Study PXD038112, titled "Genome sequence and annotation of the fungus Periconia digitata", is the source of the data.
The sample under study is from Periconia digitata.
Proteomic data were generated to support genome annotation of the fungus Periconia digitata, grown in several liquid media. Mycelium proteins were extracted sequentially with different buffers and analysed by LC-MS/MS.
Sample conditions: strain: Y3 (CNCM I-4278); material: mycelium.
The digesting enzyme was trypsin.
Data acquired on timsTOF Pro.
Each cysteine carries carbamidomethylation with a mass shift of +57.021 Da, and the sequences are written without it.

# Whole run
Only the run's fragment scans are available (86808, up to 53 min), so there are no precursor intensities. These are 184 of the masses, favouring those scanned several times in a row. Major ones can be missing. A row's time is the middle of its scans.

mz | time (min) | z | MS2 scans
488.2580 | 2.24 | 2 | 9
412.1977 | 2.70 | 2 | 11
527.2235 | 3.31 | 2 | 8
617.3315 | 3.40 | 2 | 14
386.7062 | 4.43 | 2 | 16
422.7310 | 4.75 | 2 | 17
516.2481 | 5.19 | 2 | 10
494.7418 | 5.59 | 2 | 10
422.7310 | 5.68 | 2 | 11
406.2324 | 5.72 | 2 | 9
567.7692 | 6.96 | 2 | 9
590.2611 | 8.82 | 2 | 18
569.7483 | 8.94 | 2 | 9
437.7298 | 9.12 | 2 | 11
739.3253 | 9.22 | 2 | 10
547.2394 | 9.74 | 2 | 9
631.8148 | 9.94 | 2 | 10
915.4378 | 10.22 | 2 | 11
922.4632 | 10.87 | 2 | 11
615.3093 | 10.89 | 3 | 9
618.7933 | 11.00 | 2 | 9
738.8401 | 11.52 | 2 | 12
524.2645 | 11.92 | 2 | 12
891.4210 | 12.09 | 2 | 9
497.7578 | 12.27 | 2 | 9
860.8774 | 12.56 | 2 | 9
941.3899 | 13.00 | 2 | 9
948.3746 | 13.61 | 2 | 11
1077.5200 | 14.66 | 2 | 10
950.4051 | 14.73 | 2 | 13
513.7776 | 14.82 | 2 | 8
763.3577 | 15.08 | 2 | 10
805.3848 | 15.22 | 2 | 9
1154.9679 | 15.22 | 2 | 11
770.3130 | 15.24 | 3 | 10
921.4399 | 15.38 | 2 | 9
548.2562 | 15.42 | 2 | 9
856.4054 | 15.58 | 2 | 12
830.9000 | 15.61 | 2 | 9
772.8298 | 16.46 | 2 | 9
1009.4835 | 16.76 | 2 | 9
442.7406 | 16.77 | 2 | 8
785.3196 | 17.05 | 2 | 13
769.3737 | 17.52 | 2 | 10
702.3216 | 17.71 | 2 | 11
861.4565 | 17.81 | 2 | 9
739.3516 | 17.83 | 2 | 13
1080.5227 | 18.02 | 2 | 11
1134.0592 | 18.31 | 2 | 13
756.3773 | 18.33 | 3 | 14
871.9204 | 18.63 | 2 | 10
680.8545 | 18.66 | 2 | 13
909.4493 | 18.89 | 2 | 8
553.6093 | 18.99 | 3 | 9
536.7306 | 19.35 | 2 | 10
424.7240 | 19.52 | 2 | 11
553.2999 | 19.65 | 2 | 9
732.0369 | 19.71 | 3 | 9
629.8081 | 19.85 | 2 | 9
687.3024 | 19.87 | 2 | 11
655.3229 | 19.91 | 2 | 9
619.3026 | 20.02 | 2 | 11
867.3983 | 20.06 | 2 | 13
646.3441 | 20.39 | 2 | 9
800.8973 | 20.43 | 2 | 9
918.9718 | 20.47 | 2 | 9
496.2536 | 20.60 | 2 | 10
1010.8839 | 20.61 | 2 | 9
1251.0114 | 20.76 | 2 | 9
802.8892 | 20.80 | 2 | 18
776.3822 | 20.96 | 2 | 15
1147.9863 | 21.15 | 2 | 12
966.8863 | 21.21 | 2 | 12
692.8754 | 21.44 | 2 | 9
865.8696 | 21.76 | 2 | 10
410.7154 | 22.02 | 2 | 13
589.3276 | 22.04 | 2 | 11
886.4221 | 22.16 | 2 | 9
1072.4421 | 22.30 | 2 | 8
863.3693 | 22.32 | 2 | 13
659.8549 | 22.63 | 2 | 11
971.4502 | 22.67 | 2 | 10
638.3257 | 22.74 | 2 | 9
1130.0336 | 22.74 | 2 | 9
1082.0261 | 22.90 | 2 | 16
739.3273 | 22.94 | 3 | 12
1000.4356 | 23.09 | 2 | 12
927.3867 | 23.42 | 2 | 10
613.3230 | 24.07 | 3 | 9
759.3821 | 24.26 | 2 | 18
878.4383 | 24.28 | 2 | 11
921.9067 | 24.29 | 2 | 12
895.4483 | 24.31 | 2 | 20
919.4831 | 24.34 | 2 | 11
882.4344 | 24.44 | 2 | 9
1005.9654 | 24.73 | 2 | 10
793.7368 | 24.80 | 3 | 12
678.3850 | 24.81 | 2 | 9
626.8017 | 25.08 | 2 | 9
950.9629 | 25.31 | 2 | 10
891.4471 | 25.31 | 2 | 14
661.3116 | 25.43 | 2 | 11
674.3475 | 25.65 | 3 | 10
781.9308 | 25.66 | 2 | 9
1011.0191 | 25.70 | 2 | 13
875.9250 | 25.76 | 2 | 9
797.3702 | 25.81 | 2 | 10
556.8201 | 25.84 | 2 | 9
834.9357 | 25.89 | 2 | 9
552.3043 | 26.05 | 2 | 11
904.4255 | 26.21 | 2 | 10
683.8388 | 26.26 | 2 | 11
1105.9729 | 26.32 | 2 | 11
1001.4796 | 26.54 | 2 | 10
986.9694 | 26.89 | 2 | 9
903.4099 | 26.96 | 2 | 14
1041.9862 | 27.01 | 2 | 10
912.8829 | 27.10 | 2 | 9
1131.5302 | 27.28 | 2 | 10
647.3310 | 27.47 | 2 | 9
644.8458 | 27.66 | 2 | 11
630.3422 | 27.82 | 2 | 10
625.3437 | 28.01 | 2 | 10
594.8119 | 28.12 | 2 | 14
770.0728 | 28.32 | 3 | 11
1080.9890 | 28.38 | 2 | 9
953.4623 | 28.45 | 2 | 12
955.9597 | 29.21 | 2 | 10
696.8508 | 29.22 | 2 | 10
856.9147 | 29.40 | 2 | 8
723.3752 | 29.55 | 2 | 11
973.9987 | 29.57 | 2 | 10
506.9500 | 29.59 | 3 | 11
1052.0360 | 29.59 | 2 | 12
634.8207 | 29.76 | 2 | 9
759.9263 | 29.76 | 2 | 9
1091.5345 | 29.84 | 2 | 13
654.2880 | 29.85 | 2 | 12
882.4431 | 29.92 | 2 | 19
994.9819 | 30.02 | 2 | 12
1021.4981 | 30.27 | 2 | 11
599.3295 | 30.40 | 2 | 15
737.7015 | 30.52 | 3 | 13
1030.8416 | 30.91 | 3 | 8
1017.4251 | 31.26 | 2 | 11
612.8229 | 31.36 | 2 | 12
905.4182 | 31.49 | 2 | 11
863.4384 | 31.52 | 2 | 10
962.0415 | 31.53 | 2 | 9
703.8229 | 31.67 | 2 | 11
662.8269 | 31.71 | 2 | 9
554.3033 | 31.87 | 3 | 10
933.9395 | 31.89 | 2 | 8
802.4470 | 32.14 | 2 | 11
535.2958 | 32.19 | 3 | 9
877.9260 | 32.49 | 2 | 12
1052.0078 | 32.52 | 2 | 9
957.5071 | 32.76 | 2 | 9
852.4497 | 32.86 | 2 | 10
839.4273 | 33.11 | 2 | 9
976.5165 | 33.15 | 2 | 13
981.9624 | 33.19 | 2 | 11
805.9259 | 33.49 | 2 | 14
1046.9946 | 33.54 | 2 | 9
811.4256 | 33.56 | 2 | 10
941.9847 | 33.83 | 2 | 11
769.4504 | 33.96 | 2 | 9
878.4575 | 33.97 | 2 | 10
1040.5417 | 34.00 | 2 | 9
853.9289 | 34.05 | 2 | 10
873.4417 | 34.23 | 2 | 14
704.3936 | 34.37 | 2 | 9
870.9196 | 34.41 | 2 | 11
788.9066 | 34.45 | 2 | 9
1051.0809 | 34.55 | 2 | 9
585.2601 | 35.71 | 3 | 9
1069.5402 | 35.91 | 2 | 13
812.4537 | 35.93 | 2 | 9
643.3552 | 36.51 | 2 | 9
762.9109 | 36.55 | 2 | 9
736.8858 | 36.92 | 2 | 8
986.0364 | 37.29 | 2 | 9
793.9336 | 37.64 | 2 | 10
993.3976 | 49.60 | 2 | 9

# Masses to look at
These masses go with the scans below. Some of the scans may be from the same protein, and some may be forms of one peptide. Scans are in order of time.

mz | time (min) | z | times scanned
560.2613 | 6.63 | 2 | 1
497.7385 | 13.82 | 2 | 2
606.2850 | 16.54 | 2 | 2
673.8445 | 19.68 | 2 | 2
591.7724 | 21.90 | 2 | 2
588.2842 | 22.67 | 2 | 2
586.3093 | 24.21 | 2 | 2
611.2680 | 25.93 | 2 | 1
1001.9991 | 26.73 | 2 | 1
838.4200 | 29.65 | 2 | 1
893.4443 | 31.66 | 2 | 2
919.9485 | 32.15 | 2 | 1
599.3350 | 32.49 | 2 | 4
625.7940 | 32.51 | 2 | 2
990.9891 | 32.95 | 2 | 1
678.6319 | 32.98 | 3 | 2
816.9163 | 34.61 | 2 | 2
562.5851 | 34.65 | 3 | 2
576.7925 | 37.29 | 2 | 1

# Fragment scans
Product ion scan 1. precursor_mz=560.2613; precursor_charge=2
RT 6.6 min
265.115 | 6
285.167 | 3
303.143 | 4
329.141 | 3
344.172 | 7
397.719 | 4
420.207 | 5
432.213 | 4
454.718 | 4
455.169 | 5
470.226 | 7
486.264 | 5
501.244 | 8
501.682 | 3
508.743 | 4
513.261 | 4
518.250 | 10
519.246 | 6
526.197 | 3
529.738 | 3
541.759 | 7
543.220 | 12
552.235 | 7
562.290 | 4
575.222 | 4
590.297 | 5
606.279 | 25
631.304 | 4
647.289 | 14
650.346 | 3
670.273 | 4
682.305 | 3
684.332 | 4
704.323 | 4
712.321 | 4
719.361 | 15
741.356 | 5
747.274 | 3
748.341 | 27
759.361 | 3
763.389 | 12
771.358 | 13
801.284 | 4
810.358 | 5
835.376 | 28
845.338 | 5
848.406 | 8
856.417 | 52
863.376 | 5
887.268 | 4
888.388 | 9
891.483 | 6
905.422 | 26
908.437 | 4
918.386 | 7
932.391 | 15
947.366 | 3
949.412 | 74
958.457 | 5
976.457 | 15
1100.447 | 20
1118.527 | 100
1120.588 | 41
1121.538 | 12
Candidates:
- AVNSTEDEVR (secure, 99%)
Protein: Carbamoyl phosphate synthase arginine-specific large chain, mitochondrial (PDIGIT_LOCUS4628, A0A9W4U9L6)
Peak annotations:
y4 518.25
y5 647.29
y6 748.34
y7 835.38
y8-NH3 932.39
y8 949.41
Likely also present: AAAGELSSEQR/2 at m/z 559.77, with y3 432.21, b6 513.26, y4 519.25, y5 606.28, y6 719.36, y7 848.41, y8 905.42, y9 976.46

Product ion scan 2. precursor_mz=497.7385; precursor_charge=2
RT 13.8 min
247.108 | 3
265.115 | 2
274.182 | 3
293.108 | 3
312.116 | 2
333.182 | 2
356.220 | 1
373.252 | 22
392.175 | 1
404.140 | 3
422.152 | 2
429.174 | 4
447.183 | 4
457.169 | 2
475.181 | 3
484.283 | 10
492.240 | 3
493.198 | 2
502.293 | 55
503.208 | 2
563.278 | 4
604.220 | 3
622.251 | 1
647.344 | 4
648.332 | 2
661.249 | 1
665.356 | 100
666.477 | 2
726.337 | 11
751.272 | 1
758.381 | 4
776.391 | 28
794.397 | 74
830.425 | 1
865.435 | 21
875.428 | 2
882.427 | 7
Candidates:
- EAEYEVVR (secure, 99%)
Protein: Carbamoyl phosphate synthase arginine-specific large chain, mitochondrial (PDIGIT_LOCUS4628, A0A9W4U9L6)
Peak annotations:
internal EY-CO 265.12
y2 274.18
internal EY 293.11
b3-H2O 312.12
y5(2+) 333.18
y3 373.25
internal YEV 392.18
internal EYE-H2O 404.14
internal EYE 422.15
b4-H2O 475.18
y4-H2O 484.28
y4 502.29
b5-H2O 604.22
y5-H2O 647.34
y5-NH3 648.33
y5 665.36
y6-H2O 776.39
y6 794.40
y7 865.44

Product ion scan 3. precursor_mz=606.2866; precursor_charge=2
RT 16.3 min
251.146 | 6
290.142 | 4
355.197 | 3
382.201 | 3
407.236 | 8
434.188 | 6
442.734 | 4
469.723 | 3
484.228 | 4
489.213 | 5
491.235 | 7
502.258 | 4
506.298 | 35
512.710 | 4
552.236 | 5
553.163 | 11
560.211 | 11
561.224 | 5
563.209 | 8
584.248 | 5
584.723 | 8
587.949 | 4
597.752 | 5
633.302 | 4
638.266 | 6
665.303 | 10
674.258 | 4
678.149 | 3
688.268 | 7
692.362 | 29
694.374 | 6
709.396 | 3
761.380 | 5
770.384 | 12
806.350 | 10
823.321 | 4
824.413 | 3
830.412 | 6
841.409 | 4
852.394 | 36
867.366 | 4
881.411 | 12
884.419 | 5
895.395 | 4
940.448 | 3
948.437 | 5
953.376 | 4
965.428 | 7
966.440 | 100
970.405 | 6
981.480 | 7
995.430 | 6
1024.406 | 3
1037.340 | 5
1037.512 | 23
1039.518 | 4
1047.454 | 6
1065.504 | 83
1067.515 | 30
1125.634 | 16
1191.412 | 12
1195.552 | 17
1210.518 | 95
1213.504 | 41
Candidates:
- HLGVVGECNVQ (secure, 98%)
Protein: Carbamoyl phosphate synthase arginine-specific large chain, mitochondrial (PDIGIT_LOCUS4628, A0A9W4U9L6)
Peak annotations:
b2 251.15
b4 407.24
b5 506.30
y6-H2O 688.27
b7 692.36
b8 852.39
b9-H2O 948.44
b9 966.44
a10 1037.51
b10 1065.50

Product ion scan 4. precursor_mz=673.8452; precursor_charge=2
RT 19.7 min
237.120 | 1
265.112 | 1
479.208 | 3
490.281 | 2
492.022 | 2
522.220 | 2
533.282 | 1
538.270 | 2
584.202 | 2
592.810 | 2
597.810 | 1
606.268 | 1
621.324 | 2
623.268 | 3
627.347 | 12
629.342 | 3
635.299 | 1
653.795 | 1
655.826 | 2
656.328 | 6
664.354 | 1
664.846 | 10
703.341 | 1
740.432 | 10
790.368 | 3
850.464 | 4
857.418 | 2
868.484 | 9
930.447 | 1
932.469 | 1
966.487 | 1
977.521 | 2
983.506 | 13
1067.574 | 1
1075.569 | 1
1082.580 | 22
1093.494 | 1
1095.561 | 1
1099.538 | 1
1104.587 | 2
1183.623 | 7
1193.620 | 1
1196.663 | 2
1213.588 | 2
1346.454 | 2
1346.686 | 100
Candidates:
- YTVDQIHELTK (secure, 99%)
Protein: Carbamoyl phosphate synthase arginine-specific large chain, mitochondrial (PDIGIT_LOCUS4628, A0A9W4U9L6)
Peak annotations:
a2 237.12
b4 479.21
y4 490.28
y9-NH3(2+) 533.28
y5 627.35
precursor-H2O(2+) 664.85
b6-NH3 703.34
y6 740.43
y7-H2O 850.46
b7 857.42
y7 868.48
y8-NH3 966.49
y8 983.51
y9 1082.58
b9 1099.54
y10 1183.62
precursor 1346.69

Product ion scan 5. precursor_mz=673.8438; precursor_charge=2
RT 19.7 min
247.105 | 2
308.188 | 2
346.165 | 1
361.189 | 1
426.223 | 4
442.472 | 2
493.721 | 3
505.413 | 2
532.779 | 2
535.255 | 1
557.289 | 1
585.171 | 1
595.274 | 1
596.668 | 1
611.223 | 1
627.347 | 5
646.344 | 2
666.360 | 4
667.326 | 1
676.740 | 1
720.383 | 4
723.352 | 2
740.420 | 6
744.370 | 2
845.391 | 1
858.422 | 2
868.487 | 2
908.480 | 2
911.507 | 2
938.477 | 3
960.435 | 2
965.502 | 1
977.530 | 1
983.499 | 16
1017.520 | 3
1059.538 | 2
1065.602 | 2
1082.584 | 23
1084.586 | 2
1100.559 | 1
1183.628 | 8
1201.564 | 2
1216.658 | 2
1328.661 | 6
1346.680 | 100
Same precursor as scan 4 and at about the same time. Recurring here: that scan's y5, y6, y7, y8, y9 and y10.
Candidates:
- YTVDQIHELTK (secure, 99%)
Protein: Carbamoyl phosphate synthase arginine-specific large chain, mitochondrial (PDIGIT_LOCUS4628, A0A9W4U9L6)
Peak annotations:
b2-H2O 247.11
y5 627.35
y6 740.42
y7 868.49
y8-H2O 965.50
y8 983.50
y9 1082.58
y10 1183.63

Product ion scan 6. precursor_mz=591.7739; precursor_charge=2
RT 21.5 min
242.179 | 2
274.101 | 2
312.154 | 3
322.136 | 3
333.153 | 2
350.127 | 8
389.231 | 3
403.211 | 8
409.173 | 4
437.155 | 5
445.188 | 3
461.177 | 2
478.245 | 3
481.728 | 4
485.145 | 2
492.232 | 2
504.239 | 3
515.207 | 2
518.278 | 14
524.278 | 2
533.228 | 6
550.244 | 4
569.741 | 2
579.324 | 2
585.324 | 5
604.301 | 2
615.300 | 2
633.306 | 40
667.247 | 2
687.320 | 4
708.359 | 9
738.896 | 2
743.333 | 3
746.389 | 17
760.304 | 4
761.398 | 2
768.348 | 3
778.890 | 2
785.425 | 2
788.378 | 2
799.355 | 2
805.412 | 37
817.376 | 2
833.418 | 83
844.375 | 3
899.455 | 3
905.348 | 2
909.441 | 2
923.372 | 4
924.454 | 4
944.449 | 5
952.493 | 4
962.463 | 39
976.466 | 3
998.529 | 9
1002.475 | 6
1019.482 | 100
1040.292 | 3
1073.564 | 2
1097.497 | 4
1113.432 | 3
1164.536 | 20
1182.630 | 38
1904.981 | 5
Candidates:
- YGESLDEELK (secure, 99%)
Protein: Carbamoyl phosphate synthase arginine-specific large chain, mitochondrial (PDIGIT_LOCUS4628, A0A9W4U9L6)
Peak annotations:
internal GES 274.10
a3 322.14
b3 350.13
y3 389.23
internal ESLD 445.19
y8(2+) 481.73
y4 518.28
b5 550.24
y5-H2O 615.30
y5 633.31
y6 746.39
y7 833.42
b8-H2O 905.35
y8-H2O 944.45
y8 962.46
y9 1019.48

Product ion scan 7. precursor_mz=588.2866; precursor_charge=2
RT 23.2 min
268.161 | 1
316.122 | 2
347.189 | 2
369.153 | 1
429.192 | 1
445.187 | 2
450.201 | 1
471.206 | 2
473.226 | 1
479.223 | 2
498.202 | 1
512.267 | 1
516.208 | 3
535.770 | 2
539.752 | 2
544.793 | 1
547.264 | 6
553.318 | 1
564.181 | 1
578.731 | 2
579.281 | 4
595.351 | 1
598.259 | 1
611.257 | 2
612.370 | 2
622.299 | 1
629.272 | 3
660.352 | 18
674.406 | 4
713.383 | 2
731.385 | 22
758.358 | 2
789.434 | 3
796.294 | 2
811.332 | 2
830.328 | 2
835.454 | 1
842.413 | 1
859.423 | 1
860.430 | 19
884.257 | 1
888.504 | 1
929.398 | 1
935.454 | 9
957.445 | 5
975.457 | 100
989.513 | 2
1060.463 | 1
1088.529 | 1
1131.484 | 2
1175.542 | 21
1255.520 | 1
Candidates:
- SIDEALEAAEK (secure, 99%)
Protein: Carbamoyl phosphate synthase arginine-specific large chain, mitochondrial (PDIGIT_LOCUS4628, A0A9W4U9L6)
Peak annotations:
y3 347.19
internal IDEA 429.19
b4 445.19
y9-H2O(2+) 479.22
y10-H2O(2+) 535.77
y5 547.26
precursor-H2O(2+) 579.28
y6 660.35
y7-H2O 713.38
y7 731.39
b7 758.36
y8-H2O 842.41
y8 860.43
y9-H2O 957.45
y9 975.46
y10 1088.53

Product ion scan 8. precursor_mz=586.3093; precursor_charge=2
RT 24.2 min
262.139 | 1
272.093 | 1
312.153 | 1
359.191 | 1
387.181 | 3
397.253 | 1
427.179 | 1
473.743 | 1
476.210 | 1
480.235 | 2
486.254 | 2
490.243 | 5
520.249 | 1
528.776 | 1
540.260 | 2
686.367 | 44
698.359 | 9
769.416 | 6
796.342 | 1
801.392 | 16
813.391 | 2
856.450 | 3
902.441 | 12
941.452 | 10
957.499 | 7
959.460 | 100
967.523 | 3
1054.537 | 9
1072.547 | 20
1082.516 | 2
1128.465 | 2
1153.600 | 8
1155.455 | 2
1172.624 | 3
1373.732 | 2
Candidates:
- VLGTDPVDIDK (secure, 99%)
Protein: Carbamoyl phosphate synthase arginine-specific large chain, mitochondrial (PDIGIT_LOCUS4628, A0A9W4U9L6)
Peak annotations:
y2 262.14
internal DPV 312.15
internal DPVD 427.18
y9(2+) 480.24
b5 486.25
y4 490.24
internal PVDID 540.26
y6 686.37
y7 801.39
y8 902.44
y9-H2O 941.45
y9 959.46
y10-H2O 1054.54
y10 1072.55

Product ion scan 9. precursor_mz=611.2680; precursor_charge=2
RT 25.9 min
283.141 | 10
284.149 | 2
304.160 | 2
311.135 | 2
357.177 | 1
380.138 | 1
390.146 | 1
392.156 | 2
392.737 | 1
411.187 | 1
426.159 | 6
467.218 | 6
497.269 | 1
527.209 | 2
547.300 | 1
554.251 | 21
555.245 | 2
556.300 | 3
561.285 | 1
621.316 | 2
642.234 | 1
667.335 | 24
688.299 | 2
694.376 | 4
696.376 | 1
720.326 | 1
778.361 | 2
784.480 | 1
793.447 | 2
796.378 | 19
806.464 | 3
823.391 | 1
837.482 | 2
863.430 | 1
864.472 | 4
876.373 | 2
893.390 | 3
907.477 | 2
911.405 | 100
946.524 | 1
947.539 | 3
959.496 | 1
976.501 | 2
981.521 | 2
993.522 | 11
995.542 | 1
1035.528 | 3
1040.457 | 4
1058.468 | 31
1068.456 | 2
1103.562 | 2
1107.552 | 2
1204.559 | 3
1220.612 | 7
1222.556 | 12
Candidates:
- YFDELSYER (secure, 99%)
Protein: Carbamoyl phosphate synthase arginine-specific large chain, mitochondrial (PDIGIT_LOCUS4628, A0A9W4U9L6)
Peak annotations:
a2 283.14
y2 304.16
b2 311.14
b3 426.16
y3 467.22
y4 554.25
y5 667.34
y6-H2O 778.36
y6 796.38
y7-H2O 893.39
y7 911.41
y8-H2O 1040.46
y8 1058.47

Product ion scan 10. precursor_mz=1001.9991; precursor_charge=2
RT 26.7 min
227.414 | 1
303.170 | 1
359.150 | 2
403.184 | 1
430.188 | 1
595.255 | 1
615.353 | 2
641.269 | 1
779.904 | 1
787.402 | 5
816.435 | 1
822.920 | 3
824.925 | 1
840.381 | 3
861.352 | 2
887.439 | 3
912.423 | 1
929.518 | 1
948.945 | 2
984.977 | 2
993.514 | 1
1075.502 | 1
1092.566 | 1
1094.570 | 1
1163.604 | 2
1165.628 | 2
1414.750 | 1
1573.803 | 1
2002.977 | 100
Candidates:
- TQEAPNAQAYLNSGAIAGAR (probable, 90%)
Protein: Carbamoyl phosphate synthase arginine-specific large chain, mitochondrial (PDIGIT_LOCUS4628, A0A9W4U9L6)
Peak annotations:
y3 303.17
b3 359.15
b4 430.19
y7 615.35
y16(2+) 787.40
y9 816.44
y17(2+) 822.92
b8 840.38
y18(2+) 887.44
y10 929.52
y11 1092.57
y12 1163.60
y16 1573.80
precursor 2002.98

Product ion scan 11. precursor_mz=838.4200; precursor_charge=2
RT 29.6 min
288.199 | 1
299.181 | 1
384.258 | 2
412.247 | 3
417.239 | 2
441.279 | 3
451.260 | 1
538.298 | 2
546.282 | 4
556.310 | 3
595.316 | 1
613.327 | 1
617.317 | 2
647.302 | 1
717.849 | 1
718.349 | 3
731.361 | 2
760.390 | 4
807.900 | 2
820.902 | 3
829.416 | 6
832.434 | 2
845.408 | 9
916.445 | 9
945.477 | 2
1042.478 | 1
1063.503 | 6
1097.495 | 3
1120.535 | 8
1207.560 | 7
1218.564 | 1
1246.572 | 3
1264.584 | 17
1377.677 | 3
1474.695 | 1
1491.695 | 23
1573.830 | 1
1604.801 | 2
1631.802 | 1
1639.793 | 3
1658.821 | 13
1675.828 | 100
Candidates:
- ALGGLGSGFANNAEELR (secure, 99%)
Protein: Carbamoyl phosphate synthase arginine-specific large chain, mitochondrial (PDIGIT_LOCUS4628, A0A9W4U9L6)
Peak annotations:
y2 288.20
a5 384.26
b5 412.25
y3 417.24
b6-H2O 451.26
b7-H2O 538.30
y4 546.28
b7 556.31
b8-H2O 595.32
b8 613.33
y5 617.32
y14(2+) 717.85
y6 731.36
b9 760.39
precursor-H2O(2+) 829.42
y7 845.41
y8 916.45
b11 945.48
b12-NH3 1042.48
y9 1063.50
y10 1120.54
y11 1207.56
y12-H2O 1246.57
y12 1264.58
y13 1377.68
y15-NH3 1474.70
y15 1491.70
y16 1604.80
precursor 1675.83

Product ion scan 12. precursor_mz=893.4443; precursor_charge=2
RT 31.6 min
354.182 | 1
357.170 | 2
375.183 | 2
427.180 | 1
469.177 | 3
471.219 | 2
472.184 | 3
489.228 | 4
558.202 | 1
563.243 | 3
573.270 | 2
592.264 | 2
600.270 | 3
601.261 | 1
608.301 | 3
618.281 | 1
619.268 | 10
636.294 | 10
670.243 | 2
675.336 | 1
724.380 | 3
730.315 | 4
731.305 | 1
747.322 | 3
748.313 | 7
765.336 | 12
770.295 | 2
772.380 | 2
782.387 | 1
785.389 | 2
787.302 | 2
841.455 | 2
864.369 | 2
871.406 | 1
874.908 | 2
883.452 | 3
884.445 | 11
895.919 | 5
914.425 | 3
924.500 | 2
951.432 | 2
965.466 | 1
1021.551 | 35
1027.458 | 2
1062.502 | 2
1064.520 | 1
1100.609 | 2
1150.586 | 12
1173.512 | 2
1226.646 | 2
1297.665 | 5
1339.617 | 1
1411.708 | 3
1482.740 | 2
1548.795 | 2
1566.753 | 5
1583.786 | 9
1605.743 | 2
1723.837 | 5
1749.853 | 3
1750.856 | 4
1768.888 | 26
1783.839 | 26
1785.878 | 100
Candidates:
- TTTANFEPSLDYVVTK (secure, 99%)
Protein: Carbamoyl phosphate synthase arginine-specific large chain, mitochondrial (PDIGIT_LOCUS4628, A0A9W4U9L6)
Peak annotations:
b4-H2O 357.17
b4 375.18
b5-H2O 471.22
b5 489.23
a6 608.30
b6-H2O 618.28
b6-NH3 619.27
b6 636.29
y6 724.38
b7-H2O 747.32
b7-NH3 748.31
b7 765.34
precursor-H2O(2+) 884.45
y8 924.50
y9 1021.55
b10 1062.50
y10 1150.59
y11 1297.67
y12 1411.71
y13 1482.74
y14-NH3 1566.75
y14 1583.79
precursor 1785.88

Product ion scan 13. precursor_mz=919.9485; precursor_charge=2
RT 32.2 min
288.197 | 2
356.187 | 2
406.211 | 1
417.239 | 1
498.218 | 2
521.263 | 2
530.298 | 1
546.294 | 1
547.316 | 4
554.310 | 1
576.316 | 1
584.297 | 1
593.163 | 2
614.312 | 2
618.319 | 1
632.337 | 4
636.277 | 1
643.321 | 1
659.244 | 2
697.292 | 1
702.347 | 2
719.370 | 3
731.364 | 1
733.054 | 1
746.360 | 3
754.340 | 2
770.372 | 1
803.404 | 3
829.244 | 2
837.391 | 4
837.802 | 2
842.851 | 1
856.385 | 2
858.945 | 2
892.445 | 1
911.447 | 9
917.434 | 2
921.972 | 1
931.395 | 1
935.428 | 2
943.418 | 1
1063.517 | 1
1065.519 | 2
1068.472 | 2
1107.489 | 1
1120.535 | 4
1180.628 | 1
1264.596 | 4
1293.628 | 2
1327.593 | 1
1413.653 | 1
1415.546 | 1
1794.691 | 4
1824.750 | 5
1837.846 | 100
Compared with scan 11, the neutral mass is about 163.06 Da heavier. The peaks in common include scan 11's y3, y4, y6, y9, y10 and y12. Shifted by that mass: that scan's b7 to 719.37 (b8 here).
Candidates:
- YALGGLGSGFANNAEELR (probable, 90%)
Protein: Carbamoyl phosphate synthase arginine-specific large chain, mitochondrial (PDIGIT_LOCUS4628, A0A9W4U9L6)
Peak annotations:
y3 417.24
y4 546.29
b7 632.34
b8 719.37
y6 731.36
y15(2+) 746.36
precursor-NH3(2+) 911.45
y9 1063.52
y10 1120.54
y12 1264.60
b14 1293.63

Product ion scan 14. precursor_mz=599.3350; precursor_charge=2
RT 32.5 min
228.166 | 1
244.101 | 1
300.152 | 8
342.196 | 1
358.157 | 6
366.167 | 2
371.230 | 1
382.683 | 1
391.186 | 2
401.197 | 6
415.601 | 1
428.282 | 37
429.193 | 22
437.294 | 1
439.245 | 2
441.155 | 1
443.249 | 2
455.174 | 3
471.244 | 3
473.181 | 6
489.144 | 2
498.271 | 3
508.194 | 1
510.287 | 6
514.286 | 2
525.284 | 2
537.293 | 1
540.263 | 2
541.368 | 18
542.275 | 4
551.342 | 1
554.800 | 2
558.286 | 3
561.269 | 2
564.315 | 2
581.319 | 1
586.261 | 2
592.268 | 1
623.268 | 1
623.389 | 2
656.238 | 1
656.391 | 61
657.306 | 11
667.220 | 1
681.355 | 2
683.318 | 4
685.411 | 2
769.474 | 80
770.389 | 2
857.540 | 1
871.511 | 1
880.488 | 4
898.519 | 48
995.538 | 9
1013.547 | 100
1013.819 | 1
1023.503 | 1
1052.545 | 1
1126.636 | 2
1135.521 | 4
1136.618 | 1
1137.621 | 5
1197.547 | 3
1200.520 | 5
Candidates:
- ALDEIDIPIAK (secure, 99%)
Protein: Carbamoyl phosphate synthase arginine-specific large chain, mitochondrial (PDIGIT_LOCUS4628, A0A9W4U9L6)
Peak annotations:
b3 300.15
internal LDE 358.16
a4 401.20
y4 428.28
b4 429.19
internal LDEI 471.24
internal DEID 473.18
y9-H2O(2+) 498.27
a5 514.29
y5 541.37
b5 542.28
y6 656.39
b6 657.31
y7 769.47
b7 770.39
y8 898.52
y9-H2O 995.54
y9 1013.55
y10 1126.64

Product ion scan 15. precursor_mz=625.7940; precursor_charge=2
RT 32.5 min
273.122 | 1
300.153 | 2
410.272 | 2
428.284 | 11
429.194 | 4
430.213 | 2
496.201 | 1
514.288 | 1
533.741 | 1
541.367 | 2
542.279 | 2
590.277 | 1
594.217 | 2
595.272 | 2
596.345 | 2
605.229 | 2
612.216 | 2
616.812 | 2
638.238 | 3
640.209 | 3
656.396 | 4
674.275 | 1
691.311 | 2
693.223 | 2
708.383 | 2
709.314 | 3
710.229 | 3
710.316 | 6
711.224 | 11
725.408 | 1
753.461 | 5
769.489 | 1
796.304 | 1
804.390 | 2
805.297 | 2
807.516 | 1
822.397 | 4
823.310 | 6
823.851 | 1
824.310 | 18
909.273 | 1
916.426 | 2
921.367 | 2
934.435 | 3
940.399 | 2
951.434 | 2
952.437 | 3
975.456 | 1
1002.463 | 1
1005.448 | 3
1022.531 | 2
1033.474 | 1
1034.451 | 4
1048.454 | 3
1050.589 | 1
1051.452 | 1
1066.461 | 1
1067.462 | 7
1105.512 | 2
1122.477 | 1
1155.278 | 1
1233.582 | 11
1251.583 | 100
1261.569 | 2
Compared with scan 14, this peptide measures about 52.92 Da heavier. The peaks in common include scan 14's b3, b4, b5, y4 and y5. Shifted by that mass: that scan's b6 to 710.23, b7 to 823.31, y6 to 709.31, y7 to 822.40, y8 to 951.43.
Candidates:
- ALDEIDIPIAK and an iron(III) ion in place of three protons (+52.911 Da), position not fixed by the fragments (probable, 90%)
Protein: Carbamoyl phosphate synthase arginine-specific large chain, mitochondrial (PDIGIT_LOCUS4628, A0A9W4U9L6)
Peak annotations:
b3 300.15
y4 428.28
b4 429.19
a5 514.29
y9(2+) 533.74
y5 541.37
b5 542.28
y10(2+) 590.28
y6-H2O 691.31
y6 709.31
b6 710.23
y7-H2O 804.39
b7-H2O 805.30
y7 822.40
b7 823.31
y8 951.43
y9-H2O 1048.45
y9 1066.46

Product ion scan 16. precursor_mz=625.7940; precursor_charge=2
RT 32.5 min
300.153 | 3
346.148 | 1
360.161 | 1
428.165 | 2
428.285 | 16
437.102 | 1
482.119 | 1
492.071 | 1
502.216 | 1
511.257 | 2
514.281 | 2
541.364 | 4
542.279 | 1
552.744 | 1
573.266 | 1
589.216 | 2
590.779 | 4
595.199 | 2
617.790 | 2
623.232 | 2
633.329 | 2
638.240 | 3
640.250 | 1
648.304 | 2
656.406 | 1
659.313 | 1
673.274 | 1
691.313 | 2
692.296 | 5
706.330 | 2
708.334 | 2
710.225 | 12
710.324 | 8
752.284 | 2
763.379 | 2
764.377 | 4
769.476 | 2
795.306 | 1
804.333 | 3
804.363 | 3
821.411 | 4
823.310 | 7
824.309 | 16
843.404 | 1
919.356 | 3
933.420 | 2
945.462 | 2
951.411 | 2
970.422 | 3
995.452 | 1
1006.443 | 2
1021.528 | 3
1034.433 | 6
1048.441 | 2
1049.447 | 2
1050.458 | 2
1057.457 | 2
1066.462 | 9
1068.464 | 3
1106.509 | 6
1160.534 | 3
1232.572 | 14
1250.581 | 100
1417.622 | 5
The same precursor as scan 15 and at about the same time. A modification may sit on another residue here, which would move the fragments between the two sites. Recurring here: that scan's b3, b6, b7, y4, y5 and y9.
Candidates:
- ALDEIDIPIAK, carrying an iron(III) ion in place of three protons (+52.911 Da) at an undetermined site (probable, 90%)
Protein: Carbamoyl phosphate synthase arginine-specific large chain, mitochondrial (PDIGIT_LOCUS4628, A0A9W4U9L6)
Peak annotations:
b3 300.15
y4 428.29
b4 482.12
y5 541.36
b5 595.20
y6 656.41
b6 710.23
y7 769.48
b7 823.31
y8-H2O 933.42
y9-H2O 1048.44
y9-NH3 1049.45
y9-NH3 M+1 1050.46
y9 1066.46
precursor 1250.58

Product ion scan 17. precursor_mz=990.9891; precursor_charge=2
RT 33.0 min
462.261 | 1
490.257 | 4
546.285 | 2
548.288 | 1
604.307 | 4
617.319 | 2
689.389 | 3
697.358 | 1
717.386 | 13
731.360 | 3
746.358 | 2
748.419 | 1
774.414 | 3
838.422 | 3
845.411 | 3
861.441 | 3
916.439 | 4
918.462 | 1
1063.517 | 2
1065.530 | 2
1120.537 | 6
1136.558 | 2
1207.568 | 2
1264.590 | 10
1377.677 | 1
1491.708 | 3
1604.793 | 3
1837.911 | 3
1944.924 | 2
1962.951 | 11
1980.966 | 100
Compared with scan 13, this peptide measures about 142.08 Da heavier. Shared peaks include that scan's y4, y6, y9, y10, y12 and y15(2+). Moved by the same mass: that scan's b7 to 774.41 (b9 here), b8 to 861.44 (b10 here).
Candidates:
- AAYALGGLGSGFANNAEELR (secure, 99%)
Protein: Carbamoyl phosphate synthase arginine-specific large chain, mitochondrial (PDIGIT_LOCUS4628, A0A9W4U9L6)
Peak annotations:
b5 490.26
y4 546.29
b7 604.31
y5 617.32
a8 689.39
b8 717.39
y6 731.36
y15(2+) 746.36
b9 774.41
y17(2+) 838.42
y7 845.41
b10 861.44
y8 916.44
b11 918.46
y9 1063.52
b12 1065.53
y10 1120.54
b13 1136.56
y11 1207.57
y12 1264.59
y13 1377.68
y15 1491.71
y16 1604.79
precursor 1980.97

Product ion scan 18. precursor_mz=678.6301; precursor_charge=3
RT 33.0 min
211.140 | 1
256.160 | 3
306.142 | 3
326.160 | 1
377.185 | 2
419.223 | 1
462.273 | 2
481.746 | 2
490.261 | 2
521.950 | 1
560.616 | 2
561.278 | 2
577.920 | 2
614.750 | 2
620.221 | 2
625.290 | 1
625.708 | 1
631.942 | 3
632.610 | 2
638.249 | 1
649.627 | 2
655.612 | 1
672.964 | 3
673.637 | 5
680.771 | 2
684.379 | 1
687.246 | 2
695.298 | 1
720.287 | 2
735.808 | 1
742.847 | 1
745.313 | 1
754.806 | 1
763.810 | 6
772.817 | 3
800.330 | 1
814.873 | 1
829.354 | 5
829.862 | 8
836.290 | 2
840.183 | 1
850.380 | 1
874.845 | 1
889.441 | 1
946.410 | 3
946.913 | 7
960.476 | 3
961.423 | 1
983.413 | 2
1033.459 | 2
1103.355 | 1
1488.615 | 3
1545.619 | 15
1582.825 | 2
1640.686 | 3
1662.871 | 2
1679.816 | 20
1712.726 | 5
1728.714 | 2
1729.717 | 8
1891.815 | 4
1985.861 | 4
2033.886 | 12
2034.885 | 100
Candidates: not identified

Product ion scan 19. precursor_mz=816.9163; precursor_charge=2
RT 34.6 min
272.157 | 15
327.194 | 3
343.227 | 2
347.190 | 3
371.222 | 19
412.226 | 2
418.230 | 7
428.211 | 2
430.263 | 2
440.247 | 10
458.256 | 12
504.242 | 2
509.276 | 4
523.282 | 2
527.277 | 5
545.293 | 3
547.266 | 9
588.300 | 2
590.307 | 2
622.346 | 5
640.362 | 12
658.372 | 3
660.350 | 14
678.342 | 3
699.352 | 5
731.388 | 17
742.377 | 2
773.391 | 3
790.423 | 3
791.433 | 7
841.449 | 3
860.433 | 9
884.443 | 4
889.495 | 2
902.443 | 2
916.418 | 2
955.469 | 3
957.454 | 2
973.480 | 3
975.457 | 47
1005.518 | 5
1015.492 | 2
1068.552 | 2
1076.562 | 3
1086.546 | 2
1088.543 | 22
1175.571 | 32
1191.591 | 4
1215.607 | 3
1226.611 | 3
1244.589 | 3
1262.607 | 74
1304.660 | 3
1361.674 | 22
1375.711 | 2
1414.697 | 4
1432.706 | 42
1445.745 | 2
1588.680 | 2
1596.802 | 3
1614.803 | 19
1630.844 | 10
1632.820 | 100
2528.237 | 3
Compared with scan 7, this peptide measures about 457.26 Da heavier. Shared peaks include that scan's y3, y5, y6, y7, y8, y9 and y10. Shifted by that mass: scan 7's b4 to 902.44 (b9 here), b7 to 1215.61 (b12 here).
Candidates:
- SIAVSSIDEALEAAEK (secure, 99%)
Protein: Carbamoyl phosphate synthase arginine-specific large chain, mitochondrial (PDIGIT_LOCUS4628, A0A9W4U9L6)
Peak annotations:
b3 272.16
y3 347.19
b4 371.22
y4 418.23
a5 430.26
b5-H2O 440.25
b5 458.26
b6-H2O 527.28
b6 545.29
y5 547.27
y11(2+) 588.30
b7-H2O 640.36
b7 658.37
y6 660.35
y7 731.39
b8 773.39
y8 860.43
b9-H2O 884.44
b9 902.44
b10-H2O 955.47
y9-H2O 957.45
b10 973.48
y9 975.46
b11-H2O 1068.55
b11 1086.55
y10 1088.54
y11 1175.57
b12 1215.61
y12-H2O 1244.59
y12 1262.61
y13 1361.67
y14-H2O 1414.70
y14 1432.71
precursor 1632.82

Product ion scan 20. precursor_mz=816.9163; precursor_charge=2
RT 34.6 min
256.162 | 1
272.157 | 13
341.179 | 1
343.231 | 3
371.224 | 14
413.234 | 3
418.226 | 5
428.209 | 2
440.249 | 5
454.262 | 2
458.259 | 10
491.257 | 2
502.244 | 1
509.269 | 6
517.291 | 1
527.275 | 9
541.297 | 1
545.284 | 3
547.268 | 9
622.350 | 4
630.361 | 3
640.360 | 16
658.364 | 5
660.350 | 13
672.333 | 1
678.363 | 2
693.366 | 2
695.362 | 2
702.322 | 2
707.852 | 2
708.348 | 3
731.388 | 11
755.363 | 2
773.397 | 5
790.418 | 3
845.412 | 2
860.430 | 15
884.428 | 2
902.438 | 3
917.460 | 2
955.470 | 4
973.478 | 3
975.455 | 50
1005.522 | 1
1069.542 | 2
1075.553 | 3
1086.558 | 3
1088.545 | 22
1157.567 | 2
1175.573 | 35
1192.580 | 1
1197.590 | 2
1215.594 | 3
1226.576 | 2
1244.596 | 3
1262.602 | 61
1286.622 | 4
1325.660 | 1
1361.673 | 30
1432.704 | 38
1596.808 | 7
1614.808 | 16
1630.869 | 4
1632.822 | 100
Same precursor as scan 19 and at about the same time. Shared peaks include scan 19's y7, y8, y9, y10, y11, y12, y13 and y14.
Candidates:
- SIAVSSIDEALEAAEK (secure, 99%)
Protein: Carbamoyl phosphate synthase arginine-specific large chain, mitochondrial (PDIGIT_LOCUS4628, A0A9W4U9L6)
Peak annotations:
b3 272.16
a4 343.23
b4 371.22
y4 418.23
b5-H2O 440.25
b5 458.26
a6 517.29
b6-H2O 527.28
b6 545.28
y5 547.27
b7-H2O 640.36
b7 658.36
y6 660.35
y13-H2O(2+) 672.33
y14-H2O(2+) 707.85
y14-NH3(2+) 708.35
y7 731.39
b8 773.40
y8 860.43
b9-H2O 884.43
b9 902.44
b10-H2O 955.47
b10 973.48
y9 975.46
b11 1086.56
y10 1088.55
y11-H2O 1157.57
y11 1175.57
b12-H2O 1197.59
b12 1215.59
y12-H2O 1244.60
y12 1262.60
b13 1286.62
y13 1361.67
y14 1432.70
precursor 1632.82

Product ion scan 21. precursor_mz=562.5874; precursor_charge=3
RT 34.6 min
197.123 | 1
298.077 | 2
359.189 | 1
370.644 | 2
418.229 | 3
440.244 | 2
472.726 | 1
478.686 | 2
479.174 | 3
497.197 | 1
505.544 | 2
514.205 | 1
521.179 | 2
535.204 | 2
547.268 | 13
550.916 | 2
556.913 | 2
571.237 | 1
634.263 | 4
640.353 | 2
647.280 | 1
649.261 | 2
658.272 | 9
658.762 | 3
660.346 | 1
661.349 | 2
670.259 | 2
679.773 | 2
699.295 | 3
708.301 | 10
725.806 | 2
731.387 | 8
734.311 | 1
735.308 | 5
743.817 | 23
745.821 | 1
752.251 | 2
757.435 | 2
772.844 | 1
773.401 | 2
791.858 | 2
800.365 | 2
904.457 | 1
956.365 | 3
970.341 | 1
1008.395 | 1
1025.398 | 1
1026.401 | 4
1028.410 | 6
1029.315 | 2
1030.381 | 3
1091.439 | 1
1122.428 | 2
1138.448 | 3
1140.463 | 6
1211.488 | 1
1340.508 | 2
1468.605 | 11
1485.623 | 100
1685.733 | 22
Against scan 19, the neutral mass is about 52.92 Da heavier. Recurring here: that scan's b8, y4, y5, y6 and y7. Moved by the same mass: scan 19's b10 to 1026.40, y14 to 1485.62.
Candidates:
- SIAVSSIDEALEAAEK plus an iron(III) ion in place of three protons (+52.911 Da), site not determined (probable, 90%)
Protein: Carbamoyl phosphate synthase arginine-specific large chain, mitochondrial (PDIGIT_LOCUS4628, A0A9W4U9L6)
Peak annotations:
y4 418.23
b5-H2O 440.24
y5 547.27
precursor-NH3(3+) 556.91
y10(2+) 571.24
y12-H2O(2+) 649.26
y12(2+) 658.27
y6 660.35
y13-NH3(2+) 699.30
y7 731.39
y14-H2O(2+) 734.31
b8 773.40
b10-H2O 1008.40
b10 1026.40
y11-NH3 1211.49
y14-NH3 1468.61
y14 1485.62
precursor 1685.73

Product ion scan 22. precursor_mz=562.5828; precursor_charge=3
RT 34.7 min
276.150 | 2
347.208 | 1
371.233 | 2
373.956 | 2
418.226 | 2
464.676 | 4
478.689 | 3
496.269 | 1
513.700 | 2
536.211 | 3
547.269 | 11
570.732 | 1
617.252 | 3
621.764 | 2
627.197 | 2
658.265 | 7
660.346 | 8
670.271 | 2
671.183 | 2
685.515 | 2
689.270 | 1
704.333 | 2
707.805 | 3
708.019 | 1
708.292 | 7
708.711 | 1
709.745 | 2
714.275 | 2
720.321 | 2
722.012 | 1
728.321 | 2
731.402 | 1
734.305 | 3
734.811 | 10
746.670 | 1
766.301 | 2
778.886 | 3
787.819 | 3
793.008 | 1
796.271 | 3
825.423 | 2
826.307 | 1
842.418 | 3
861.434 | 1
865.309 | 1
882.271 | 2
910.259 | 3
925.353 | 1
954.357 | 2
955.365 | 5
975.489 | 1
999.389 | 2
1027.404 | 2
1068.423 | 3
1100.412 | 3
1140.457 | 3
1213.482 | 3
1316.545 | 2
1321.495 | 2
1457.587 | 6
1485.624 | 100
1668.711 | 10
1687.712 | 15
The same precursor as scan 21 and at about the same time. A modification may sit on another residue here, which would move the fragments between the two sites. The peaks in common include scan 21's y4, y5, y6, y7, y12(2+) and y14.
Candidates:
- SIAVSSIDEALEAAEK plus an iron(III) ion in place of three protons (+52.911 Da), site not determined (probable, 90%)
Protein: Carbamoyl phosphate synthase arginine-specific large chain, mitochondrial (PDIGIT_LOCUS4628, A0A9W4U9L6)
Peak annotations:
y2 276.15
b4 371.23
y4 418.23
y5 547.27
y12(2+) 658.27
y6 660.35
y13(2+) 707.81
y7 731.40
y14-H2O(2+) 734.31
y14-NH3(2+) 734.81
b8 826.31
y8-H2O 842.42
b9 955.37
y14 1485.62

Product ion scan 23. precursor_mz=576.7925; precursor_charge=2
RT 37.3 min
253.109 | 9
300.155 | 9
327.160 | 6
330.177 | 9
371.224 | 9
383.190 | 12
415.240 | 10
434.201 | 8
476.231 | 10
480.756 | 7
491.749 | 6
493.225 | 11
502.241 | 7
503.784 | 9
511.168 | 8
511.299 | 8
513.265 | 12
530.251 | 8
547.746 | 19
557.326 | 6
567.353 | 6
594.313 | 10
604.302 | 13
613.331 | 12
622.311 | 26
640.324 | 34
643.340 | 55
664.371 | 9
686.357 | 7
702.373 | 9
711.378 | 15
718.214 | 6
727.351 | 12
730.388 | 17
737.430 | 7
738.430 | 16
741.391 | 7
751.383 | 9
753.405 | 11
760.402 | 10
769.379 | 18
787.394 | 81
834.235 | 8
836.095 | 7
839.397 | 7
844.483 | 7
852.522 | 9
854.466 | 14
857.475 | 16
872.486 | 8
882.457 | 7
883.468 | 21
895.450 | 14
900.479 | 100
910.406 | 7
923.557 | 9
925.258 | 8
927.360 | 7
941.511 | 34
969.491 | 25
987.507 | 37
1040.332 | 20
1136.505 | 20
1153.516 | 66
Candidates:
- EKPDGIFLSF (secure, 99%)
Protein: Carbamoyl phosphate synthase arginine-specific large chain, mitochondrial (PDIGIT_LOCUS4628, A0A9W4U9L6)
Peak annotations:
internal PDGI 383.19
y4 513.27
b6-H2O 622.31
b6 640.32
internal PDGIFL 643.34
b7-H2O 769.38
b7 787.39
a8 872.49
b8-H2O 882.46
y8 895.45
b8 900.48
b9-H2O 969.49
b9 987.51

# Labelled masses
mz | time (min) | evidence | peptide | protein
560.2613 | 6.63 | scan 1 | AVNSTEDEVR | Carbamoyl phosphate synthase arginine-specific large chain, mitochondrial (A0A9W4U9L6)
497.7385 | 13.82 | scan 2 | EAEYEVVR | Carbamoyl phosphate synthase arginine-specific large chain, mitochondrial (A0A9W4U9L6)
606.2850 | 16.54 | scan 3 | HLGVVGECNVQ | Carbamoyl phosphate synthase arginine-specific large chain, mitochondrial (A0A9W4U9L6)
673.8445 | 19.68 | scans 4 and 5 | YTVDQIHELTK | Carbamoyl phosphate synthase arginine-specific large chain, mitochondrial (A0A9W4U9L6)
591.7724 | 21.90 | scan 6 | YGESLDEELK | Carbamoyl phosphate synthase arginine-specific large chain, mitochondrial (A0A9W4U9L6)
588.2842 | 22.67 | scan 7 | SIDEALEAAEK | Carbamoyl phosphate synthase arginine-specific large chain, mitochondrial (A0A9W4U9L6)
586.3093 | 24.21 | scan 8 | VLGTDPVDIDK | Carbamoyl phosphate synthase arginine-specific large chain, mitochondrial (A0A9W4U9L6)
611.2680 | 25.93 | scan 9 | YFDELSYER | Carbamoyl phosphate synthase arginine-specific large chain, mitochondrial (A0A9W4U9L6)
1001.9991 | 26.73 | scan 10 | TQEAPNAQAYLNSGAIAGAR | Carbamoyl phosphate synthase arginine-specific large chain, mitochondrial (A0A9W4U9L6)
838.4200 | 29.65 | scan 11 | ALGGLGSGFANNAEELR | Carbamoyl phosphate synthase arginine-specific large chain, mitochondrial (A0A9W4U9L6)
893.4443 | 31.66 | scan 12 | TTTANFEPSLDYVVTK | Carbamoyl phosphate synthase arginine-specific large chain, mitochondrial (A0A9W4U9L6)
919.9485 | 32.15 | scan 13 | YALGGLGSGFANNAEELR | Carbamoyl phosphate synthase arginine-specific large chain, mitochondrial (A0A9W4U9L6)
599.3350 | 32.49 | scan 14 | ALDEIDIPIAK | Carbamoyl phosphate synthase arginine-specific large chain, mitochondrial (A0A9W4U9L6)
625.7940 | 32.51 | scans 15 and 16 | ALDEIDIPIAK, carrying an iron(III) ion in place of three protons (+52.911 Da) at an undetermined site | Carbamoyl phosphate synthase arginine-specific large chain, mitochondrial (A0A9W4U9L6)
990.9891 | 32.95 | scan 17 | AAYALGGLGSGFANNAEELR | Carbamoyl phosphate synthase arginine-specific large chain, mitochondrial (A0A9W4U9L6)
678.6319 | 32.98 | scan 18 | not assigned | -
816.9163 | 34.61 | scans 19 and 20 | SIAVSSIDEALEAAEK | Carbamoyl phosphate synthase arginine-specific large chain, mitochondrial (A0A9W4U9L6)
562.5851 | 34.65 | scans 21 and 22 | SIAVSSIDEALEAAEK and an iron(III) ion in place of three protons (+52.911 Da), position not fixed by the fragments | Carbamoyl phosphate synthase arginine-specific large chain, mitochondrial (A0A9W4U9L6)
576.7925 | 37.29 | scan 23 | EKPDGIFLSF | Carbamoyl phosphate synthase arginine-specific large chain, mitochondrial (A0A9W4U9L6)

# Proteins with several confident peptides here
- Scans 1, 2, 3, 4, 5, 6, 7, 8, 9, 10, 11, 12, 13, 14, 15, 16, 17, 19, 20, 21, 22 and 23: 16 peptides of Carbamoyl phosphate synthase arginine-specific large chain, mitochondrial (PDIGIT_LOCUS4628, A0A9W4U9L6). These scans cover residues 68-87, 166-175, 220-246, 255-274, 298-305, 357-367, 424-439, 495-504, 523-533, 582-591, 693-701 and 738-748 of its 1168 residues.